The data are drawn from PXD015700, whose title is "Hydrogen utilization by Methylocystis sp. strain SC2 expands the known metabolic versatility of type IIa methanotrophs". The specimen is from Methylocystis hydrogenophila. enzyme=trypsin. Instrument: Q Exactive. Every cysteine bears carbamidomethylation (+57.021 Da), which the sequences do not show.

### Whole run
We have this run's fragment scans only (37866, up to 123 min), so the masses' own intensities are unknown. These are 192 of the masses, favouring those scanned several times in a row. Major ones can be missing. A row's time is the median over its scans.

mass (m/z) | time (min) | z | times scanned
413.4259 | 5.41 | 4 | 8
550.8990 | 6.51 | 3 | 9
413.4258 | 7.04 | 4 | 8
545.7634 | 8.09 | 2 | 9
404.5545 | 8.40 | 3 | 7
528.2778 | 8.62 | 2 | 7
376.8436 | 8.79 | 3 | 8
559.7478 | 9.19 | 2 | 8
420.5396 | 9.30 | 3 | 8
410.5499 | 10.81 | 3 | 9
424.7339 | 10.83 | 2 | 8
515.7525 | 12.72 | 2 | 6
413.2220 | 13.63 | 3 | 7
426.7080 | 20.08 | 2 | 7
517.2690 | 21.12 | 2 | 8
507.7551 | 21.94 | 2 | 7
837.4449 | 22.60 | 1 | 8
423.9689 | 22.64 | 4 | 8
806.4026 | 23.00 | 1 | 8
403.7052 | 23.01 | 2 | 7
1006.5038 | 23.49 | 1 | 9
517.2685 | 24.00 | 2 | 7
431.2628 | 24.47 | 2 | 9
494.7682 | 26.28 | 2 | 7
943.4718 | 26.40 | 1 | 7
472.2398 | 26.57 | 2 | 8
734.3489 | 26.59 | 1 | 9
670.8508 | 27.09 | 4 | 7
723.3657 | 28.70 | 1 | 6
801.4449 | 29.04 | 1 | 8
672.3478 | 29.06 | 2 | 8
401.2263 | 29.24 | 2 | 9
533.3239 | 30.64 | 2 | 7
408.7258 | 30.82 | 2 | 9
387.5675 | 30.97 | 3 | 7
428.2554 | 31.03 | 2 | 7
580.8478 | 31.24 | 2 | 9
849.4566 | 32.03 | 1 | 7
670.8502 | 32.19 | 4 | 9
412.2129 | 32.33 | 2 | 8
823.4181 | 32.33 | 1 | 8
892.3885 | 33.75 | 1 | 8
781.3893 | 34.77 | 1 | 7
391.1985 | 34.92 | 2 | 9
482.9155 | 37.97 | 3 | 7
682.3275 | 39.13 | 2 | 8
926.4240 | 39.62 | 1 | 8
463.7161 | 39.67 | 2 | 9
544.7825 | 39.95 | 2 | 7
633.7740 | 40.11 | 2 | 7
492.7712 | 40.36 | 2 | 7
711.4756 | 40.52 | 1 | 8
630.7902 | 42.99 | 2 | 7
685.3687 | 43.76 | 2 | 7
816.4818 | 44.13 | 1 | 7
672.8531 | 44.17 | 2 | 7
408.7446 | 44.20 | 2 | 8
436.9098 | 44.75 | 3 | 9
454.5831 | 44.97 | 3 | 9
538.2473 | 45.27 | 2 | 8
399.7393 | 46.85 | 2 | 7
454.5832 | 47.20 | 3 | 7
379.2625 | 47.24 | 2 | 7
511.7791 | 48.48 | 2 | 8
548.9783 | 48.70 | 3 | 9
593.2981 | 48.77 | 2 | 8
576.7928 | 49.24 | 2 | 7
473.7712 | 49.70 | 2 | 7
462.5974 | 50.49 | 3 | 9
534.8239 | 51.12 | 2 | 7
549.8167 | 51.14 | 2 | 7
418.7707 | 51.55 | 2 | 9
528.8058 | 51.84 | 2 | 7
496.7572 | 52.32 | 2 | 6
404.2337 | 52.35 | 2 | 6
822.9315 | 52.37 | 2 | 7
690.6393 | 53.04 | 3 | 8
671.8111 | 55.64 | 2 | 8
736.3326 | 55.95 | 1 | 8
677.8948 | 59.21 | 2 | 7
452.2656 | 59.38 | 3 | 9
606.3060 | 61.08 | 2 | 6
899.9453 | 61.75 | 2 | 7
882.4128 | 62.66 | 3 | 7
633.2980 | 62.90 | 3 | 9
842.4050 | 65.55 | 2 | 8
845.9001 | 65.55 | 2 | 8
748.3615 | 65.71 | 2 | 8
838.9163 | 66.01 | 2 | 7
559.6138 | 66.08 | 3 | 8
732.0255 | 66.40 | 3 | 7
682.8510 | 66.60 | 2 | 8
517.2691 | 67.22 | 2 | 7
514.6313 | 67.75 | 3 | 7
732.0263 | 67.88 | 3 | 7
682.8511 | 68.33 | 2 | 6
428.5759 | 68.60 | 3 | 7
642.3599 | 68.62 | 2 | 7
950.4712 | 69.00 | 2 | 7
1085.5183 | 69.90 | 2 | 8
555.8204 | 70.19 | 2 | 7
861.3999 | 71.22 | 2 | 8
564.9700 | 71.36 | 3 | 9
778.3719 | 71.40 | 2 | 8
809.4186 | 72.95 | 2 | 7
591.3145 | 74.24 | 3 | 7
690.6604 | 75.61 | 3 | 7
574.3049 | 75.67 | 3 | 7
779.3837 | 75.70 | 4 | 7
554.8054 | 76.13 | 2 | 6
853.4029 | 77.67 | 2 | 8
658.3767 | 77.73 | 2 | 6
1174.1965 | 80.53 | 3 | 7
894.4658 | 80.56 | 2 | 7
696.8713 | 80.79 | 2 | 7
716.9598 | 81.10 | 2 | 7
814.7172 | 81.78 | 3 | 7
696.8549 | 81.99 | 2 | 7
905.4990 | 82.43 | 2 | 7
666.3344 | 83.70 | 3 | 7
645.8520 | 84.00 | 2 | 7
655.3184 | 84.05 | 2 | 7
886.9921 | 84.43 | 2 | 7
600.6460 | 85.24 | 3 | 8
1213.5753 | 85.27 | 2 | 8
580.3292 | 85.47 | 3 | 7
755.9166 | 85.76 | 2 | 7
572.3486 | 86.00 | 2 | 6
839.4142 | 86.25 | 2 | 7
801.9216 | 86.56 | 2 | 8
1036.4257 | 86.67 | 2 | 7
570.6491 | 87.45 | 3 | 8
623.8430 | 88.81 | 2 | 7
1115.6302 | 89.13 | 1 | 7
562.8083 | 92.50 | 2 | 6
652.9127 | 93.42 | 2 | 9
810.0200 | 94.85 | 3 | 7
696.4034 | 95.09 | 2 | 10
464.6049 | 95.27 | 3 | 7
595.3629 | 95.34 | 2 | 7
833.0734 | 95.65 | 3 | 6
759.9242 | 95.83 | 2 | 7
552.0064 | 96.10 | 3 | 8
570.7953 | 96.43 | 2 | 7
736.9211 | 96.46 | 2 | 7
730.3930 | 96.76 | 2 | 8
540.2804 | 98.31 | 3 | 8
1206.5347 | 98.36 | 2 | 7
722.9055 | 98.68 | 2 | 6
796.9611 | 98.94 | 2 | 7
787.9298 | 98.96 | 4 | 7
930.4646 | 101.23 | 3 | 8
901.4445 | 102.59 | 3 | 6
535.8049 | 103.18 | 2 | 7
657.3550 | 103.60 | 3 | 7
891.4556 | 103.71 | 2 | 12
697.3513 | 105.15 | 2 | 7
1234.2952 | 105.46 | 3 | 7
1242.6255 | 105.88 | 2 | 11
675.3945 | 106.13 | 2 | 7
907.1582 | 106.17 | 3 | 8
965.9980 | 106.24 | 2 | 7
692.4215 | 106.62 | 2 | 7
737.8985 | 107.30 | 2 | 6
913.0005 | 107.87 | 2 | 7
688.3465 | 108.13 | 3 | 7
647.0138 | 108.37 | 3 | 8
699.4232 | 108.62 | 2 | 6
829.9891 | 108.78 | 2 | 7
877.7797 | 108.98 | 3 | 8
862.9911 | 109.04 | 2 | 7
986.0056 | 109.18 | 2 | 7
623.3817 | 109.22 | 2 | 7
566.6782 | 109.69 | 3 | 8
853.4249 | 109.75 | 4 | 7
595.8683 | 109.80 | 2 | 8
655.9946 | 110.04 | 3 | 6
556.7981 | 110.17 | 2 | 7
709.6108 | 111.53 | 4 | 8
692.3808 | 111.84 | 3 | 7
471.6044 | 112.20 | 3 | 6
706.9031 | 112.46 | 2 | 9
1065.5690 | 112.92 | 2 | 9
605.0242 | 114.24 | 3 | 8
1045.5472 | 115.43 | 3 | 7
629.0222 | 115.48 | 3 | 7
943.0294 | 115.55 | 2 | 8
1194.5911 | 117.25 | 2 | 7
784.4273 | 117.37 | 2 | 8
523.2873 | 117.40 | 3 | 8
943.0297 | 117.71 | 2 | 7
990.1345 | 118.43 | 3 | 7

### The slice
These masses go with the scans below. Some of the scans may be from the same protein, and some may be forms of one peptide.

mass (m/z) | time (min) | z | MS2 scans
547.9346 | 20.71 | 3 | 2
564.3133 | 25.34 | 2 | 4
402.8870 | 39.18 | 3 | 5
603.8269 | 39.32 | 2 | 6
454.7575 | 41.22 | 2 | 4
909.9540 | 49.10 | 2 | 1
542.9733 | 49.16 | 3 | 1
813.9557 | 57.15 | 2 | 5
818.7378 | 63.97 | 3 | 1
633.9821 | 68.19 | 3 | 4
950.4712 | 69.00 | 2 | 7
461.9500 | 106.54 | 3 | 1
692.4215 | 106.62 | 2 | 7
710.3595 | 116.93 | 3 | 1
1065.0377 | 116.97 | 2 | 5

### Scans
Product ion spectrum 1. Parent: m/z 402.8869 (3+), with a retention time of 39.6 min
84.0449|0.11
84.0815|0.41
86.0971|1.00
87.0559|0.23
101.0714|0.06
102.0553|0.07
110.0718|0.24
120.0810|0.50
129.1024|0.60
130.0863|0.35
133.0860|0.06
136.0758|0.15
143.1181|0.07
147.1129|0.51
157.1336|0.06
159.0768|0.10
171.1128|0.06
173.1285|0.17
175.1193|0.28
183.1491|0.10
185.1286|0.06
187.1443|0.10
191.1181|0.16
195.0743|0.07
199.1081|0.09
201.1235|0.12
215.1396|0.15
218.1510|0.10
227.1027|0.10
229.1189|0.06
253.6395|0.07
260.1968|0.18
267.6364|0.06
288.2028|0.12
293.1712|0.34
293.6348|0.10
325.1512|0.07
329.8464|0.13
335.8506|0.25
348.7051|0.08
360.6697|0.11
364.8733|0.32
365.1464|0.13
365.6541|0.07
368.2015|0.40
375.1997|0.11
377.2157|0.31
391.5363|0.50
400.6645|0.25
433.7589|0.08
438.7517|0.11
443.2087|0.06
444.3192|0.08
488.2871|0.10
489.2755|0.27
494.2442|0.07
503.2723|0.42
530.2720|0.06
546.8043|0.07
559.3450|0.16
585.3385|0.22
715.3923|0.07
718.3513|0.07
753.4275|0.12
Sequence: NPEIGHDAILK
Confidence: 0.99
Source protein: Elongation factor Tu (tuf_1, A0A9W6GUG1, Methylocystis echinoides)
Ions assigned:
y1: 147.1129
y2: 260.1968
y3^2: 187.1443
y4: 444.3192
y5: 559.3450
y6^2: 348.7051
y7: 753.4275
y7^2: 377.2157
y8^2: 433.7589
y10^2: 546.8043
y10^3: 364.8733
y1-H2O: 129.1024
y1-NH3: 130.0863
y9-H2O^2: 489.2755
b2-NH3: 195.0743
a1: 87.0559
imm. E-H2O: 84.0449
imm. K-NH3: 84.0815
imm. L/I: 86.0971
imm. E: 102.0553
imm. H: 110.0718

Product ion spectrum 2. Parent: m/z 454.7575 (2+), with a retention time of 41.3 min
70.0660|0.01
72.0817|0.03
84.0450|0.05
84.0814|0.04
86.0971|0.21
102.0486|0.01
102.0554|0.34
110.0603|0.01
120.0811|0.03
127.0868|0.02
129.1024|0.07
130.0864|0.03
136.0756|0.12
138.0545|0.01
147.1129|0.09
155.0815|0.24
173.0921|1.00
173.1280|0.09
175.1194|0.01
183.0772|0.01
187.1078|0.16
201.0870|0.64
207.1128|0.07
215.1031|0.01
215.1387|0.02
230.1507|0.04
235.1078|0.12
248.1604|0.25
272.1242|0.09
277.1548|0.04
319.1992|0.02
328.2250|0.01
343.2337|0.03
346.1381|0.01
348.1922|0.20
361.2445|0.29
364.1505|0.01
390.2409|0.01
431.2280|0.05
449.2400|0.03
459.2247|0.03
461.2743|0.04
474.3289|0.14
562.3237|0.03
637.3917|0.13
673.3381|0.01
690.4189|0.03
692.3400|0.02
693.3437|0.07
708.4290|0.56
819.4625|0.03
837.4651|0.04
Sequence: AEAYILTK
Confidence: 0.99
Source protein: Elongation factor Tu (tuf_1, A0A9W6GUG1, Methylocystis echinoides)
Ions assigned:
y1: 147.1129
y2: 248.1604
y3: 361.2445
y4: 474.3289
y5: 637.3917
y5^2: 319.1992
y6: 708.4290
y7: 837.4651
b2: 201.0870
b3: 272.1242
y1-H2O: 129.1024
y1-NH3: 130.0864
y2-H2O: 230.1507
y3-H2O: 343.2337
y6-H2O: 690.4189
y7-H2O: 819.4625
b2-H2O: 183.0772
a2: 173.0921
internal-AY-CO: 207.1128
internal-LT: 215.1387
internal-AY: 235.1078
internal-YI: 277.1548
internal-ILT: 328.2250
internal-EAY-H2O: 346.1381
internal-AYI: 348.1922
internal-EAY: 364.1505
internal-YIL: 390.2409
internal-AYIL: 461.2743
imm. E-H2O: 84.0450
imm. K-NH3: 84.0814
imm. L/I: 86.0971
imm. E: 102.0554
imm. Y: 136.0756

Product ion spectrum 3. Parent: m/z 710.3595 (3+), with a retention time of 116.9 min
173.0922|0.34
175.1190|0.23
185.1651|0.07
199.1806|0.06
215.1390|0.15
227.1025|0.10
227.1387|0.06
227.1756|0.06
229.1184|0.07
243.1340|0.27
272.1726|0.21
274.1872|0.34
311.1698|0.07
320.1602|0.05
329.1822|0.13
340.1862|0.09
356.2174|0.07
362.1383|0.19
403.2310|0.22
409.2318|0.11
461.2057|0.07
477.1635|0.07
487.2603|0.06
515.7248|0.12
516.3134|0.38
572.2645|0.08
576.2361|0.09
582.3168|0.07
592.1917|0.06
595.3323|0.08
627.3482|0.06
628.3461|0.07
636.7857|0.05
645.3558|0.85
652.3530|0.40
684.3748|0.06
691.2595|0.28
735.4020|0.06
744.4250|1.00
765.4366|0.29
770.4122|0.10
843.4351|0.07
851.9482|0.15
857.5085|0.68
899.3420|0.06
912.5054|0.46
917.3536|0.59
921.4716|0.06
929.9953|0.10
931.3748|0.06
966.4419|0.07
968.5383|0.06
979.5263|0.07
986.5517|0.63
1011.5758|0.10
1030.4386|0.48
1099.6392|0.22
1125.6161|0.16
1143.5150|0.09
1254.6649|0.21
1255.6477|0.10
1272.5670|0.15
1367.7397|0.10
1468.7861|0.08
Sequence: VDM(+15.99)VDDPELLELVELEVR
Confidence: 0.99
Source protein: Elongation factor Tu (tuf_1, A0A9W6GUG1, Methylocystis echinoides)
Ions assigned:
y1: 175.1190
y2: 274.1872
y3: 403.2310
y4: 516.3134
y5: 645.3558
y6: 744.4250
y7: 857.5085
y8: 986.5517
y9: 1099.6392
b3: 362.1383
b4: 461.2057
b5: 576.2361
b6: 691.2595
b8: 917.3536
b9: 1030.4386
b10: 1143.5150
b11: 1272.5670
y5-H2O: 627.3482
y8-H2O: 968.5383
b8-H2O: 899.3420
b9-CH4SO: 966.4419
internal-LL-CO: 199.1806
internal-EL-CO: 215.1390
internal-PE: 227.1025
internal-LL: 227.1756
internal-VE: 229.1184
internal-EL: 243.1340
internal-PEL: 340.1862
internal-ELL: 356.2174
internal-DM(+15.99)VD: 477.1635
internal-PELLE: 582.3168
Another precursor seems to contribute: TAVGVYATLENVFLGSVHPR (3+), giving b2 173.0922, y2 272.1726, b4 329.1822, y3 409.2318, y5 595.3323, y6 652.3530, y7 765.4366, y8 912.5054, y9 1011.5758, y10 1125.6161, y11 1254.6649, y12 1367.7397, y13 1468.7861

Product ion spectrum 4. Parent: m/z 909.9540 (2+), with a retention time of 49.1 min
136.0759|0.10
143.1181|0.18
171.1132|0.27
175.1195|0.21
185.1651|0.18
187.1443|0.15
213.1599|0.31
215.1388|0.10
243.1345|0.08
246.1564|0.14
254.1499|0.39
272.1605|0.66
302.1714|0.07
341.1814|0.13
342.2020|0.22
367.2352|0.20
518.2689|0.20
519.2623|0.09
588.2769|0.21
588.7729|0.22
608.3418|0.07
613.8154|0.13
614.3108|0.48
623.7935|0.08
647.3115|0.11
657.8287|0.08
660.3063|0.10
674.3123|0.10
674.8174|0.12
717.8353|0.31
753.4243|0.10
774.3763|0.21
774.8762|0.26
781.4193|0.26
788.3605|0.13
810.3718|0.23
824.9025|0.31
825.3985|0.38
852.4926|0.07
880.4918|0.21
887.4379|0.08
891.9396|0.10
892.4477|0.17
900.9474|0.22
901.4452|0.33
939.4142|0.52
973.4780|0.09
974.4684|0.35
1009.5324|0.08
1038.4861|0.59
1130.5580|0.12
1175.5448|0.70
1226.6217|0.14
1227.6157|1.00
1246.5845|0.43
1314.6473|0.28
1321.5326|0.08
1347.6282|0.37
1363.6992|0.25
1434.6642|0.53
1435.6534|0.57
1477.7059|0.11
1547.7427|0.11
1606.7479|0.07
Sequence: GITISTAHVEYETQNR
Confidence: 0.99
Source protein: Elongation factor Tu (tuf_1, A0A9W6GUG1, Methylocystis echinoides)
Ions assigned:
y1: 175.1195
y4: 518.2689
y5: 647.3115
y6: 810.3718
y7: 939.4142
y8: 1038.4861
y9: 1175.5448
y9^2: 588.2769
y10: 1246.5845
y10^2: 623.7935
y11: 1347.6282
y11^2: 674.3123
y12: 1434.6642
y12^2: 717.8353
y13: 1547.7427
y13^2: 774.3763
y14^2: 824.9025
b2: 171.1132
b3: 272.1605
b8: 781.4193
b9: 880.4918
b10: 1009.5324
b3-H2O: 254.1499
b4-H2O: 367.2352
a2: 143.1181
a8: 753.4243
a9: 852.4926
prec-H2O^2: 900.9474
prec-NH3^2: 901.4452
internal-IT-CO: 187.1443
internal-IT: 215.1388
internal-TIS: 302.1714
imm. Y: 136.0759
y9^2 iso1: 588.7729
y11^2 iso1: 674.8174
y13^2 iso1: 774.8762
y14^2 iso1: 825.3985

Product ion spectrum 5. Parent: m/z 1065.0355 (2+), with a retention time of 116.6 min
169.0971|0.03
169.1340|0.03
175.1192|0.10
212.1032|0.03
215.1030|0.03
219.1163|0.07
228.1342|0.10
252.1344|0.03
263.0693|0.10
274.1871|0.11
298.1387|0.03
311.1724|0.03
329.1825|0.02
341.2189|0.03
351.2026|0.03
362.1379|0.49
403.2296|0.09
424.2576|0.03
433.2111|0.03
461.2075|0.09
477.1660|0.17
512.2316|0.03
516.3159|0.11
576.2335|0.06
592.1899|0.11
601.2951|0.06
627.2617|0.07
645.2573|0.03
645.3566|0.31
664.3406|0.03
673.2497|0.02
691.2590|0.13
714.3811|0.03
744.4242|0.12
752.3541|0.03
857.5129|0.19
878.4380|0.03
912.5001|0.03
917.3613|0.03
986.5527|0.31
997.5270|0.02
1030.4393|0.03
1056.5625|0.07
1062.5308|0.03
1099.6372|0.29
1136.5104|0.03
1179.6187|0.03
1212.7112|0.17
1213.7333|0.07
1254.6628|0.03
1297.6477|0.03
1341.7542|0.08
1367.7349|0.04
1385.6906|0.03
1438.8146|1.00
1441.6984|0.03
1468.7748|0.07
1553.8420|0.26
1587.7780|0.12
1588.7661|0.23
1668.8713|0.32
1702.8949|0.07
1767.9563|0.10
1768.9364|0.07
Same neutral mass as scan 3, at another charge and at about the same time. The peaks in common include scan 3's y2, y3, y4, y5, y6, y7, y8 and y9.
Sequence: VDM(+15.99)VDDPELLELVELEVR
Confidence: 0.99
Source protein: Elongation factor Tu (tuf_1, A0A9W6GUG1, Methylocystis echinoides)
Ions assigned:
y1: 175.1192
y2: 274.1871
y3: 403.2296
y4: 516.3159
y5: 645.3566
y6: 744.4242
y7: 857.5129
y8: 986.5527
y9: 1099.6372
y10: 1212.7112
y11: 1341.7542
y12: 1438.8146
y13: 1553.8420
y14: 1668.8713
b2: 215.1030
b3: 362.1379
b4: 461.2075
b5: 576.2335
b6: 691.2590
b8: 917.3613
b9: 1030.4393
b3-CH4SO: 298.1387
b5-CH4SO: 512.2316
b6-CH4SO: 627.2617
b6-H2O: 673.2497
a4: 433.2111
internal-DM(+15.99): 263.0693
internal-DM(+15.99)VD: 477.1660

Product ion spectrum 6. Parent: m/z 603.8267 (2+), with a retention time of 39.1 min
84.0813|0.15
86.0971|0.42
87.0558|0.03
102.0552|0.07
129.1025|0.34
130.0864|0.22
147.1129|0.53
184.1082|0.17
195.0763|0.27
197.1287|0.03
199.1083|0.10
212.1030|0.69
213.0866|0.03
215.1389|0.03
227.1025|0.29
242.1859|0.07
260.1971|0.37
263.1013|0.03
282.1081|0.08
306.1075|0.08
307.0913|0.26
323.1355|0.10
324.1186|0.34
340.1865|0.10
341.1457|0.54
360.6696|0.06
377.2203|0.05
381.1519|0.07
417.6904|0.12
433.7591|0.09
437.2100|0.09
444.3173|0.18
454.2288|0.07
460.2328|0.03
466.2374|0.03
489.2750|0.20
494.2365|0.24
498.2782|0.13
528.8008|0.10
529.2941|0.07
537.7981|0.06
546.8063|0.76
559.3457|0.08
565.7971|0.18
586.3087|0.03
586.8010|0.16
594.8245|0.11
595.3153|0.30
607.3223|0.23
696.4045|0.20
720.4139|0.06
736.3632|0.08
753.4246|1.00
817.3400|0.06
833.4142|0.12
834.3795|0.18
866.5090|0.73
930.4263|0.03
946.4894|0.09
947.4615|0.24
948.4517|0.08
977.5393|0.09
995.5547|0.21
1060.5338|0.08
Same neutral mass as scan 1, in a different charge state. Recurring here: scan 1's y1, y2, y4, y5, y7, y7^2, y8^2 and y10^2.
Sequence: NPEIGHDAILK
Confidence: 0.99
Source protein: Elongation factor Tu (tuf_1, A0A9W6GUG1, Methylocystis echinoides)
Ions assigned:
y1: 147.1129
y2: 260.1971
y4: 444.3173
y5: 559.3457
y6: 696.4045
y7: 753.4246
y7^2: 377.2203
y8: 866.5090
y8^2: 433.7591
y9: 995.5547
y9^2: 498.2782
y10^2: 546.8063
b2: 212.1030
b3: 341.1457
b4: 454.2288
b8: 834.3795
b8^2: 417.6904
b9: 947.4615
b10: 1060.5338
y1-H2O: 129.1025
y1-NH3: 130.0864
y2-H2O: 242.1859
y9-H2O: 977.5393
y9-H2O^2: 489.2750
y10-H2O^2: 537.7981
b2-NH3: 195.0763
b3-H2O: 323.1355
b3-NH3: 324.1186
b8-NH3: 817.3400
b9-NH3: 930.4263
a1: 87.0558
a2: 184.1082
prec-H2O^2: 594.8245
prec-NH3^2: 595.3153
internal-PE-CO: 199.1083
internal-PE: 227.1025
internal-PEI: 340.1865
internal-GHDA: 381.1519
imm. K-NH3: 84.0813
imm. L/I: 86.0971
imm. E: 102.0552

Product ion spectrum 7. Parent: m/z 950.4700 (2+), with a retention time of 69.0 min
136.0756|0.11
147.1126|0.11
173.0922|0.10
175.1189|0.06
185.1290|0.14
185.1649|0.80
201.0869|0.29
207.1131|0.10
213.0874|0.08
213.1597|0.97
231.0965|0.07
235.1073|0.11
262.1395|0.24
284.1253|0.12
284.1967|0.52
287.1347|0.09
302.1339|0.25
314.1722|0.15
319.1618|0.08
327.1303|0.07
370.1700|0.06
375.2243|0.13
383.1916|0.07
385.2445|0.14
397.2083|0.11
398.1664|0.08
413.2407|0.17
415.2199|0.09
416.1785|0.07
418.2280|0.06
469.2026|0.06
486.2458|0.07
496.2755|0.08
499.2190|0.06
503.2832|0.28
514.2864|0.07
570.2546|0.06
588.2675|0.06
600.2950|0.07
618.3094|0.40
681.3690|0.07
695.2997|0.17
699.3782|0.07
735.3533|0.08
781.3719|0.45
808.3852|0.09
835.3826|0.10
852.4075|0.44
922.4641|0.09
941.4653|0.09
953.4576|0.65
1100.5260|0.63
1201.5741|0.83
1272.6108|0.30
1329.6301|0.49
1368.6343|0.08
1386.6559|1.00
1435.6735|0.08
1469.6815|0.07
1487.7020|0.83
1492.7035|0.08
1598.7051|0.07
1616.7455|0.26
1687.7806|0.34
Sequence: VLAETGGATFTAYDQIDK
Confidence: 0.99
Source protein: Elongation factor Tu (tuf_1, A0A9W6GUG1, Methylocystis echinoides)
Ions assigned:
y1: 147.1126
y2: 262.1395
y3: 375.2243
y4: 503.2832
y5: 618.3094
y6: 781.3719
y7: 852.4075
y8: 953.4576
y9: 1100.5260
y10: 1201.5741
y11: 1272.6108
y12: 1329.6301
y13: 1386.6559
y14: 1487.7020
y15: 1616.7455
y16: 1687.7806
b2: 213.1597
b3: 284.1967
b4: 413.2407
b5: 514.2864
y5-H2O: 600.2950
y7-NH3: 835.3826
y13-H2O: 1368.6343
y14-H2O: 1469.6815
y14-H2O^2: 735.3533
b5-H2O: 496.2755
a2: 185.1649
a4: 385.2445
prec-H2O^2: 941.4653
internal-AT: 173.0922
internal-LA: 185.1290
internal-AE: 201.0869
internal-AY-CO: 207.1131
internal-ET-H2O: 213.0874
internal-ET: 231.0965
internal-AY: 235.1073
internal-AET-H2O: 284.1253
internal-TGGA: 287.1347
internal-AET: 302.1339
internal-LAE: 314.1722
internal-LAET: 415.2199
imm. Y: 136.0756

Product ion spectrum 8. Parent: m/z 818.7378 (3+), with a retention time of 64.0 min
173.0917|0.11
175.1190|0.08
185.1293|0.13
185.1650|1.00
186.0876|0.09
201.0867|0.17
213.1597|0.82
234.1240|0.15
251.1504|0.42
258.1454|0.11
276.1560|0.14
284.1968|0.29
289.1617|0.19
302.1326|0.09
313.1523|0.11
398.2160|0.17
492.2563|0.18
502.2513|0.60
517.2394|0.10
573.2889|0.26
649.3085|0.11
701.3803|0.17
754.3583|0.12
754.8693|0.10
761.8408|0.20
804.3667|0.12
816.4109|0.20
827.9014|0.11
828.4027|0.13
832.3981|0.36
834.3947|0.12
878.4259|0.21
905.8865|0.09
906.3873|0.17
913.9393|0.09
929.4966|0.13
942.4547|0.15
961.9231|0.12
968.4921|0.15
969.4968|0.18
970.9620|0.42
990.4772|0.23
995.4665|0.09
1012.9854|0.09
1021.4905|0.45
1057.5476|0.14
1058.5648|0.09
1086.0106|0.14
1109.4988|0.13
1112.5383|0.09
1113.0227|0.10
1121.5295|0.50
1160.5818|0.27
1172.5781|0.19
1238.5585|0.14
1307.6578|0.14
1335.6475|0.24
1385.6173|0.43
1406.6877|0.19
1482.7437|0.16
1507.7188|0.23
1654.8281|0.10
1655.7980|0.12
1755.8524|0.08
Compared with scan 7, the neutral mass is about 554.27 Da heavier. The peaks in common include scan 7's b2 and b3. Shifted by that mass: that scan's y1 to 701.3803 (y6 here), y2 to 816.4109 (y7 here), y3 to 929.4966 (y8 here), y4 to 1057.5476 (y9 here), y5 to 1172.5781 (y10 here).
Sequence: VLAETGGATFTAYDQIDKAPEEK
Confidence: 0.99
Source protein: Elongation factor Tu (tuf_1, A0A9W6GUG1, Methylocystis echinoides)
Ions assigned:
y2: 276.1560
y4: 502.2513
y5: 573.2889
y6: 701.3803
y7: 816.4109
y8: 929.4966
y9: 1057.5476
y10: 1172.5781
y11: 1335.6475
y12: 1406.6877
y13: 1507.7188
y13^2: 754.3583
y14^2: 827.9014
y15: 1755.8524
y15^2: 878.4259
y16^2: 913.9393
y17^2: 942.4547
y18^2: 970.9620
y19^2: 1021.4905
y20^2: 1086.0106
y21^2: 1121.5295
b2: 213.1597
b3: 284.1968
y2-H2O: 258.1454
y19-NH3^2: 1012.9854
y21-NH3^2: 1113.0227
a2: 185.1650
internal-AT: 173.0917
internal-LA: 185.1293
internal-GGA: 186.0876
internal-AE: 201.0867
internal-AET: 302.1326
y14^2 iso1: 828.4027

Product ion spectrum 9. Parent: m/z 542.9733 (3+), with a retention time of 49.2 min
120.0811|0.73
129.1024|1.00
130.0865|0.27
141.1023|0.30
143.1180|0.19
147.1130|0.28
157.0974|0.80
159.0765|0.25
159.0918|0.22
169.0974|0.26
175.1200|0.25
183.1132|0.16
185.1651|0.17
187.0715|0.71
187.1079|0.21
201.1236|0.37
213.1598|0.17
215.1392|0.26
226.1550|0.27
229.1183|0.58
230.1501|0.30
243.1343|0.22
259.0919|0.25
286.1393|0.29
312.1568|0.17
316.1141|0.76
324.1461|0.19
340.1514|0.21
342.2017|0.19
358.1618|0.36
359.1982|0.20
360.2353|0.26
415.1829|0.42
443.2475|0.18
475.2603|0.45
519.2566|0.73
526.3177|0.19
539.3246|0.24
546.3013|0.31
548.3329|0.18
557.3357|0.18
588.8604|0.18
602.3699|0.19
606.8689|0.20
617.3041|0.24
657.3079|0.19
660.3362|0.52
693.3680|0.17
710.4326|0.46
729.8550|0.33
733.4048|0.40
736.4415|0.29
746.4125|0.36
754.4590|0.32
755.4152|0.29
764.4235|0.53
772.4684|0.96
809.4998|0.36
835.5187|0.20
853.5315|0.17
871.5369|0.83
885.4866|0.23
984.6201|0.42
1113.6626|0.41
Sequence: VGEEVEIVGIRPTTK
Confidence: 0.99
Source protein: Elongation factor Tu (tuf_1, A0A9W6GUG1, Methylocystis echinoides)
Ions assigned:
y1: 147.1130
y7: 772.4684
y8: 871.5369
y9: 984.6201
y10: 1113.6626
y10^2: 557.3357
y11^2: 606.8689
y14^2: 764.4235
b2: 157.0974
b3: 286.1393
b4: 415.1829
y1-NH3: 130.0865
y2-H2O: 230.1501
y7-H2O: 754.4590
y8-H2O: 853.5315
y10-H2O^2: 548.3329
y14-H2O^2: 755.4152
a2: 129.1024
internal-GEE: 316.1141
internal-EEV-H2O: 340.1514
internal-VEI: 342.2017
internal-EEV: 358.1618
Another precursor seems to contribute: WHNVKPQVDEIEFADGKR (4+), giving y1 175.1200, b2 324.1461, y3 360.2353, y4 475.2603, y5 546.3013, y6 693.3680

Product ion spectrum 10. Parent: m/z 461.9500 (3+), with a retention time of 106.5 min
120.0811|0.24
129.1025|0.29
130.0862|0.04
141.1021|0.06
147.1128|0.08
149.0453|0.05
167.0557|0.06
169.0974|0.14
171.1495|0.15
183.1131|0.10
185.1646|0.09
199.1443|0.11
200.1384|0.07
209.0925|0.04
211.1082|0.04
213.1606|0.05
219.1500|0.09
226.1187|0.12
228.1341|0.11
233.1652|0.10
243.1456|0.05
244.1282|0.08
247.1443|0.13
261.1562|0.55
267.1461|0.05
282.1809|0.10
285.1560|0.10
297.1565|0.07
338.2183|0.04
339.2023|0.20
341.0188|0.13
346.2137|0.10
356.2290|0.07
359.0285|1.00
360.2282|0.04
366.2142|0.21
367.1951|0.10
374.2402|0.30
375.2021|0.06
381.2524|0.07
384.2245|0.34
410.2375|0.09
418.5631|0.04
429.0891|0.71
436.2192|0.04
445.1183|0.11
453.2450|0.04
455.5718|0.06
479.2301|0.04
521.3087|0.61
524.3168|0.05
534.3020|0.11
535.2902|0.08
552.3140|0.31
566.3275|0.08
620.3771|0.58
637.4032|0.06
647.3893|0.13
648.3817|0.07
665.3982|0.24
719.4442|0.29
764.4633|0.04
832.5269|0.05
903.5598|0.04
Sequence: QVGVPALVVFLNK
Confidence: 0.99
Source protein: Elongation factor Tu (tuf_1, A0A9W6GUG1, Methylocystis echinoides)
Ions assigned:
y1: 147.1128
y2: 261.1562
y3: 374.2402
y4: 521.3087
y5: 620.3771
y6: 719.4442
y6^2: 360.2282
y7: 832.5269
y8: 903.5598
b2: 228.1341
b3: 285.1560
b4: 384.2245
b6: 552.3140
b7: 665.3982
b8: 764.4633
y1-H2O: 129.1025
y1-NH3: 130.0862
y2-H2O: 243.1456
y2-NH3: 244.1282
y3-H2O: 356.2290
b2-NH3: 211.1082
b3-H2O: 267.1461
b4-H2O: 366.2142
b4-NH3: 367.1951
b6-H2O: 534.3020
b6-NH3: 535.2902
b7-H2O: 647.3893
a2: 200.1384
a6: 524.3168
a7: 637.4032
internal-PA-CO: 141.1021
internal-PA: 169.0974
internal-VV-CO: 171.1495
internal-LV-CO: 185.1646
internal-VV: 199.1443
internal-LV: 213.1606
internal-VF-CO: 219.1500
internal-VF: 247.1443
internal-PAL: 282.1809
internal-VVF: 346.2137
internal-FLN: 375.2021
internal-VPAL: 381.2524
imm. F: 120.0811

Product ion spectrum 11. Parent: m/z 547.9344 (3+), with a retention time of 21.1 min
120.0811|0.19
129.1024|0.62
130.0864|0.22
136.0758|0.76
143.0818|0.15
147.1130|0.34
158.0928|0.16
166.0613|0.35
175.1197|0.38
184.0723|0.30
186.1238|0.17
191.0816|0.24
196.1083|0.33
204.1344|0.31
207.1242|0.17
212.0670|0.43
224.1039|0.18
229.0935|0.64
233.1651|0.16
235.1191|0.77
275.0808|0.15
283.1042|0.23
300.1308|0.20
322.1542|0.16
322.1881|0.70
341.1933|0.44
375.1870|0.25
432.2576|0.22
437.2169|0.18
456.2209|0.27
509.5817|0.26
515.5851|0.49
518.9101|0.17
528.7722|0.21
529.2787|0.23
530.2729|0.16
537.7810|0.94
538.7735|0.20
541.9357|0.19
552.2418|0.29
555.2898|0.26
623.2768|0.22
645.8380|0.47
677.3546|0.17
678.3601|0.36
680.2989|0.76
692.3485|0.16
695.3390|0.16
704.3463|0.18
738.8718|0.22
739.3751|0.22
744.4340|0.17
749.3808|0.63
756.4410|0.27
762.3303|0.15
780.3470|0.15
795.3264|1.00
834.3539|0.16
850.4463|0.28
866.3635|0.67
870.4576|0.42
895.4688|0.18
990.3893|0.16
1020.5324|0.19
Sequence: PHCNIGTIGHVDHGK
Confidence: 0.99
Source protein: Elongation factor Tu (tuf_1, A0A9W6GUG1, Methylocystis echinoides)
Ions assigned:
y1: 147.1130
y2: 204.1344
y3: 341.1933
y4: 456.2209
y5: 555.2898
y6: 692.3485
y7^2: 375.1870
y10: 1020.5324
y13^2: 704.3463
y14^3: 515.5851
b2: 235.1191
b7: 780.3470
y1-H2O: 129.1024
y1-NH3: 130.0864
y2-H2O: 186.1238
y13-H2O^2: 695.3390
b7-H2O: 762.3303
a2: 207.1242
prec-H2O^3: 541.9357

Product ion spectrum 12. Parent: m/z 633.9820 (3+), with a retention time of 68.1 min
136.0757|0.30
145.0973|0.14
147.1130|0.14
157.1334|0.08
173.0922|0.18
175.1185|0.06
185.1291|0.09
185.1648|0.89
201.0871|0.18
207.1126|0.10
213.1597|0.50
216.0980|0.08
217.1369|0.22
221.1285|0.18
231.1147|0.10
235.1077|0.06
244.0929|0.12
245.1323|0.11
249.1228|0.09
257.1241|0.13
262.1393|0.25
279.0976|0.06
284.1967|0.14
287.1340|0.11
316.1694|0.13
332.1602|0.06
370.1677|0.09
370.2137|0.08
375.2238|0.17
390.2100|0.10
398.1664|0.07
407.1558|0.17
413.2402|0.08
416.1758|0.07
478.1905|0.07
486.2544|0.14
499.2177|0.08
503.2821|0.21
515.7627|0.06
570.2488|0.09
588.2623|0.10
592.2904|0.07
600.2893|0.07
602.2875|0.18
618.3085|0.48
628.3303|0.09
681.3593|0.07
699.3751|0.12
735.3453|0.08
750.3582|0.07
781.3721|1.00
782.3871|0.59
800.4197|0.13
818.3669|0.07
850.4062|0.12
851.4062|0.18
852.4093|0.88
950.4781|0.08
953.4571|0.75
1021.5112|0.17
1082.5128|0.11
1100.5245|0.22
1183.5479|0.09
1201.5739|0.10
The same neutral mass as scan 7, in a different charge state. Recurring here: scan 7's y3, y4, y5, y6, y7, y8, y9 and y10.
Sequence: VLAETGGATFTAYDQIDK
Confidence: 0.99
Source protein: Elongation factor Tu (tuf_1, A0A9W6GUG1, Methylocystis echinoides)
Ions assigned:
y1: 147.1130
y2: 262.1393
y3: 375.2238
y4: 503.2821
y5: 618.3085
y6: 781.3721
y7: 852.4093
y8: 953.4571
y9: 1100.5245
y10: 1201.5739
b2: 213.1597
b3: 284.1967
b4: 413.2402
b7: 628.3303
b9: 800.4197
y4-NH3: 486.2544
y9-H2O: 1082.5128
y10-H2O^2: 592.2904
y14-H2O^2: 735.3453
b8-H2O: 681.3593
a2: 185.1648
internal-AT-CO: 145.0973
internal-LA-CO: 157.1334
internal-AT: 173.0922
internal-LA: 185.1291
internal-AE: 201.0871
internal-AY-CO: 207.1126
internal-TGG: 216.0980
internal-TF-CO: 221.1285
internal-TF-H2O: 231.1147
internal-AY: 235.1077
internal-DQ: 244.0929
internal-TF: 249.1228
internal-YD: 279.0976
internal-TGGA: 287.1340
internal-YDQ: 407.1558
internal-AYDQ: 478.1905
imm. Y: 136.0757

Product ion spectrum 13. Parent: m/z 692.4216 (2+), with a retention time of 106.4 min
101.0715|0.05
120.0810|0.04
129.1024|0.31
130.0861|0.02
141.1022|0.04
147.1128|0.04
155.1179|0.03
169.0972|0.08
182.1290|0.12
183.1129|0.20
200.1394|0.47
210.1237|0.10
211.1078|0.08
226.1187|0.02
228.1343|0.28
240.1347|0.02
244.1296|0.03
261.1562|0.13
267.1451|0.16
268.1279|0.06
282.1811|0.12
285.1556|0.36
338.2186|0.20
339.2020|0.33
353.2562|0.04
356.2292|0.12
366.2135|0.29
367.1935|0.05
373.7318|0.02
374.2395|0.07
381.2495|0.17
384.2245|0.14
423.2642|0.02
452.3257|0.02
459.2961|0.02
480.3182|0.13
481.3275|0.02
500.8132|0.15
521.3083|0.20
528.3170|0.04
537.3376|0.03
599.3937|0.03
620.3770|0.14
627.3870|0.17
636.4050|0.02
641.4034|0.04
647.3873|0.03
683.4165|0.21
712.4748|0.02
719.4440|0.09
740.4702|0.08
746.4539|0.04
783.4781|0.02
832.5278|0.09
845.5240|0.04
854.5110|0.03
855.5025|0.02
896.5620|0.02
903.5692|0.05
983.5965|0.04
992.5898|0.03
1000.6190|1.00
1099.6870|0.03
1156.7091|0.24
The same neutral mass as scan 10, at another charge and at about the same time. The peaks in common include that scan's y1, y2, y3, y4, y5, y6, y7 and y8.
Sequence: QVGVPALVVFLNK
Confidence: 0.99
Source protein: Elongation factor Tu (tuf_1, A0A9W6GUG1, Methylocystis echinoides)
Ions assigned:
y1: 147.1128
y2: 261.1562
y3: 374.2395
y4: 521.3083
y5: 620.3770
y6: 719.4440
y7: 832.5278
y8: 903.5692
y9: 1000.6190
y9^2: 500.8132
y10: 1099.6870
y11: 1156.7091
b2: 228.1343
b3: 285.1556
b4: 384.2245
y1-H2O: 129.1024
y1-NH3: 130.0861
y2-NH3: 244.1296
y3-H2O: 356.2292
y9-NH3: 983.5965
b2-H2O: 210.1237
b2-NH3: 211.1078
b3-H2O: 267.1451
b3-NH3: 268.1279
b4-H2O: 366.2135
b4-NH3: 367.1935
b7-H2O: 647.3873
b8-H2O: 746.4539
b9-H2O: 845.5240
b10-H2O: 992.5898
a1: 101.0715
a2: 200.1394
prec-H2O^2: 683.4165
internal-PA-CO: 141.1022
internal-PA: 169.0972
internal-PAL: 282.1811
internal-VPAL: 381.2495
internal-LVVF: 459.2961
internal-PALVV: 480.3182
internal-PALVVF: 627.3870
imm. F: 120.0810

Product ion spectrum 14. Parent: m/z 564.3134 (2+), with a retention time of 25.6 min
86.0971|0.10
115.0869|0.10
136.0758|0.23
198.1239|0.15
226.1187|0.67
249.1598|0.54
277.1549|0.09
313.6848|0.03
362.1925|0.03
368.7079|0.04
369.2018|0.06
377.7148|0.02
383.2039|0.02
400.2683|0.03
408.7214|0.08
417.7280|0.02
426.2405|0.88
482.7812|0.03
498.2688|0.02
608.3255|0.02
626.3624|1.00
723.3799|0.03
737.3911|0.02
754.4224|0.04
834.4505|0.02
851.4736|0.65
Sequence: YIPQPERPK
Confidence: 0.99
Source protein: Elongation factor Tu (tuf_1, A0A9W6GUG1, Methylocystis echinoides)
Ions assigned:
y3: 400.2683
y5: 626.3624
y5^2: 313.6848
y6: 754.4224
y6^2: 377.7148
y7: 851.4736
y7^2: 426.2405
y8^2: 482.7812
b2: 277.1549
y6-NH3: 737.3911
y6-H2O^2: 368.7079
y6-NH3^2: 369.2018
y7-NH3: 834.4505
y7-NH3^2: 417.7280
a2: 249.1598
internal-PQ-CO: 198.1239
internal-PQ: 226.1187
internal-PER: 383.2039
imm. L/I: 86.0971
imm. Y: 136.0758

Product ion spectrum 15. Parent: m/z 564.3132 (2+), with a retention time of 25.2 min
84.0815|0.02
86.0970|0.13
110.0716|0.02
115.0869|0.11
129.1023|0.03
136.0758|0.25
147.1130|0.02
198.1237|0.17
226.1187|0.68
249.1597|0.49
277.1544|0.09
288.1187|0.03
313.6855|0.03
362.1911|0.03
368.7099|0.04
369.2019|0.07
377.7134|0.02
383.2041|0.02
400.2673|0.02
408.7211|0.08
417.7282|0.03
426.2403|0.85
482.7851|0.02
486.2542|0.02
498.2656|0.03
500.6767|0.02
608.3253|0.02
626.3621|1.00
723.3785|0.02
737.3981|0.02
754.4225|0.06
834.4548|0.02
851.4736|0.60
Same precursor as scan 14 and at about the same time. Recurring here: scan 14's y3, y5, y5^2, y6, y6^2, y7, y7^2 and y8^2.
Sequence: YIPQPERPK
Confidence: 0.99
Source protein: Elongation factor Tu (tuf_1, A0A9W6GUG1, Methylocystis echinoides)
Ions assigned:
y1: 147.1130
y3: 400.2673
y5: 626.3621
y5^2: 313.6855
y6: 754.4225
y6^2: 377.7134
y7: 851.4736
y7^2: 426.2403
y8^2: 482.7851
b2: 277.1544
y1-H2O: 129.1023
y6-NH3: 737.3981
y6-H2O^2: 368.7099
y6-NH3^2: 369.2019
y7-NH3: 834.4548
y7-NH3^2: 417.7282
a2: 249.1597
internal-PQ-CO: 198.1237
internal-PQ: 226.1187
internal-PER: 383.2041
imm. K-NH3: 84.0815
imm. L/I: 86.0970
imm. Y: 136.0758

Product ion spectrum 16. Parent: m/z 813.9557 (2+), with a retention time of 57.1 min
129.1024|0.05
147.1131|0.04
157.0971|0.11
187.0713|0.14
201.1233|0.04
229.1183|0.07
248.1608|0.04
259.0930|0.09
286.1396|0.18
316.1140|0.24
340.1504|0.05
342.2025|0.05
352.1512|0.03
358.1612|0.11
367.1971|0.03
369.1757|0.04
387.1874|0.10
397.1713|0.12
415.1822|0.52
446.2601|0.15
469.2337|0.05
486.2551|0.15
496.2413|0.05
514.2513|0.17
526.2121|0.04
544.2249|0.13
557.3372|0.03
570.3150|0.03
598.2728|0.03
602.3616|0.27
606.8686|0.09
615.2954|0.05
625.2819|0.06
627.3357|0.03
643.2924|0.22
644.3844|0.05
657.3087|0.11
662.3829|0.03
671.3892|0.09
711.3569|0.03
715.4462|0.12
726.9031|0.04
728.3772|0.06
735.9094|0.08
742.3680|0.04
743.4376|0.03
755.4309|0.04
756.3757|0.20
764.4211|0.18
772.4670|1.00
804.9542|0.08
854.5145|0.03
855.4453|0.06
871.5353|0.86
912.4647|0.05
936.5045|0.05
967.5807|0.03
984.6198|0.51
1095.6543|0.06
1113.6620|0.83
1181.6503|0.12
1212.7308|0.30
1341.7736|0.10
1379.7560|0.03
The same neutral mass as scan 9, at another charge, but 8 min later. Shared peaks include that scan's y1, y7, y8, y9, y10, y10^2, y11^2 and y14^2.
Sequence: VGEEVEIVGIRPTTK
Confidence: 0.99
Source protein: Elongation factor Tu (tuf_1, A0A9W6GUG1, Methylocystis echinoides)
Ions assigned:
y1: 147.1131
y2: 248.1608
y4: 446.2601
y5: 602.3616
y6: 715.4462
y7: 772.4670
y8: 871.5353
y9: 984.6198
y10: 1113.6620
y10^2: 557.3372
y11: 1212.7308
y11^2: 606.8686
y12: 1341.7736
y12^2: 671.3892
y13^2: 735.9094
y14^2: 764.4211
b2: 157.0971
b3: 286.1396
b4: 415.1822
b5: 514.2513
b6: 643.2924
b7: 756.3757
b8: 855.4453
b9: 912.4647
b11: 1181.6503
b13: 1379.7560
y8-NH3: 854.5145
y10-H2O: 1095.6543
y12-H2O^2: 662.3829
y13-H2O^2: 726.9031
b4-H2O: 397.1713
b5-H2O: 496.2413
b6-H2O: 625.2819
a2: 129.1024
a4: 387.1874
a5: 486.2551
a6: 615.2954
a7: 728.3772
prec-H2O^2: 804.9542
internal-GE: 187.0713
internal-EV-CO: 201.1233
internal-EV: 229.1183
internal-EE: 259.0930
internal-GEE: 316.1140
internal-EEV-H2O: 340.1504
internal-VEI: 342.2025
internal-EEV: 358.1612

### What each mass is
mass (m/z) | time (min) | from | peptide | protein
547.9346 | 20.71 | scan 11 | PHCNIGTIGHVDHGK | Elongation factor Tu (A0A9W6GUG1)
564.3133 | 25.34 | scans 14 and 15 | YIPQPERPK | Elongation factor Tu (A0A9W6GUG1)
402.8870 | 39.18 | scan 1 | NPEIGHDAILK | Elongation factor Tu (A0A9W6GUG1)
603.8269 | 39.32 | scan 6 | NPEIGHDAILK | Elongation factor Tu (A0A9W6GUG1)
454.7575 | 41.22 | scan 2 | AEAYILTK | Elongation factor Tu (A0A9W6GUG1)
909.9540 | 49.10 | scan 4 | GITISTAHVEYETQNR | Elongation factor Tu (A0A9W6GUG1)
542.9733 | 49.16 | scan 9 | VGEEVEIVGIRPTTK | Elongation factor Tu (A0A9W6GUG1)
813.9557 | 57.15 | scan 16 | VGEEVEIVGIRPTTK | Elongation factor Tu (A0A9W6GUG1)
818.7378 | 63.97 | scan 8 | VLAETGGATFTAYDQIDKAPEEK | Elongation factor Tu (A0A9W6GUG1)
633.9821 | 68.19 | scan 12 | VLAETGGATFTAYDQIDK | Elongation factor Tu (A0A9W6GUG1)
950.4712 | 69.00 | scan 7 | VLAETGGATFTAYDQIDK | Elongation factor Tu (A0A9W6GUG1)
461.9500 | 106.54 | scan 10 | QVGVPALVVFLNK | Elongation factor Tu (A0A9W6GUG1)
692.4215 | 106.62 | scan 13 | QVGVPALVVFLNK | Elongation factor Tu (A0A9W6GUG1)
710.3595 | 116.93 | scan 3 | VDM(+15.99)VDDPELLELVELEVR | Elongation factor Tu (A0A9W6GUG1)
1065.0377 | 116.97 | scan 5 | VDM(+15.99)VDDPELLELVELEVR | Elongation factor Tu (A0A9W6GUG1)

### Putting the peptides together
- Scans 1, 2, 3, 4, 5, 6, 7, 8, 9, 10, 11, 12, 13, 14, 15 and 16: 10 peptides of Elongation factor Tu (tuf_1, A0A9W6GUG1, Methylocystis echinoides). These scans cover residues 11-25, 35-57, 60-75, 125-155, 183-193, 201-209, 241-255 and 309-316 of its 396 residues.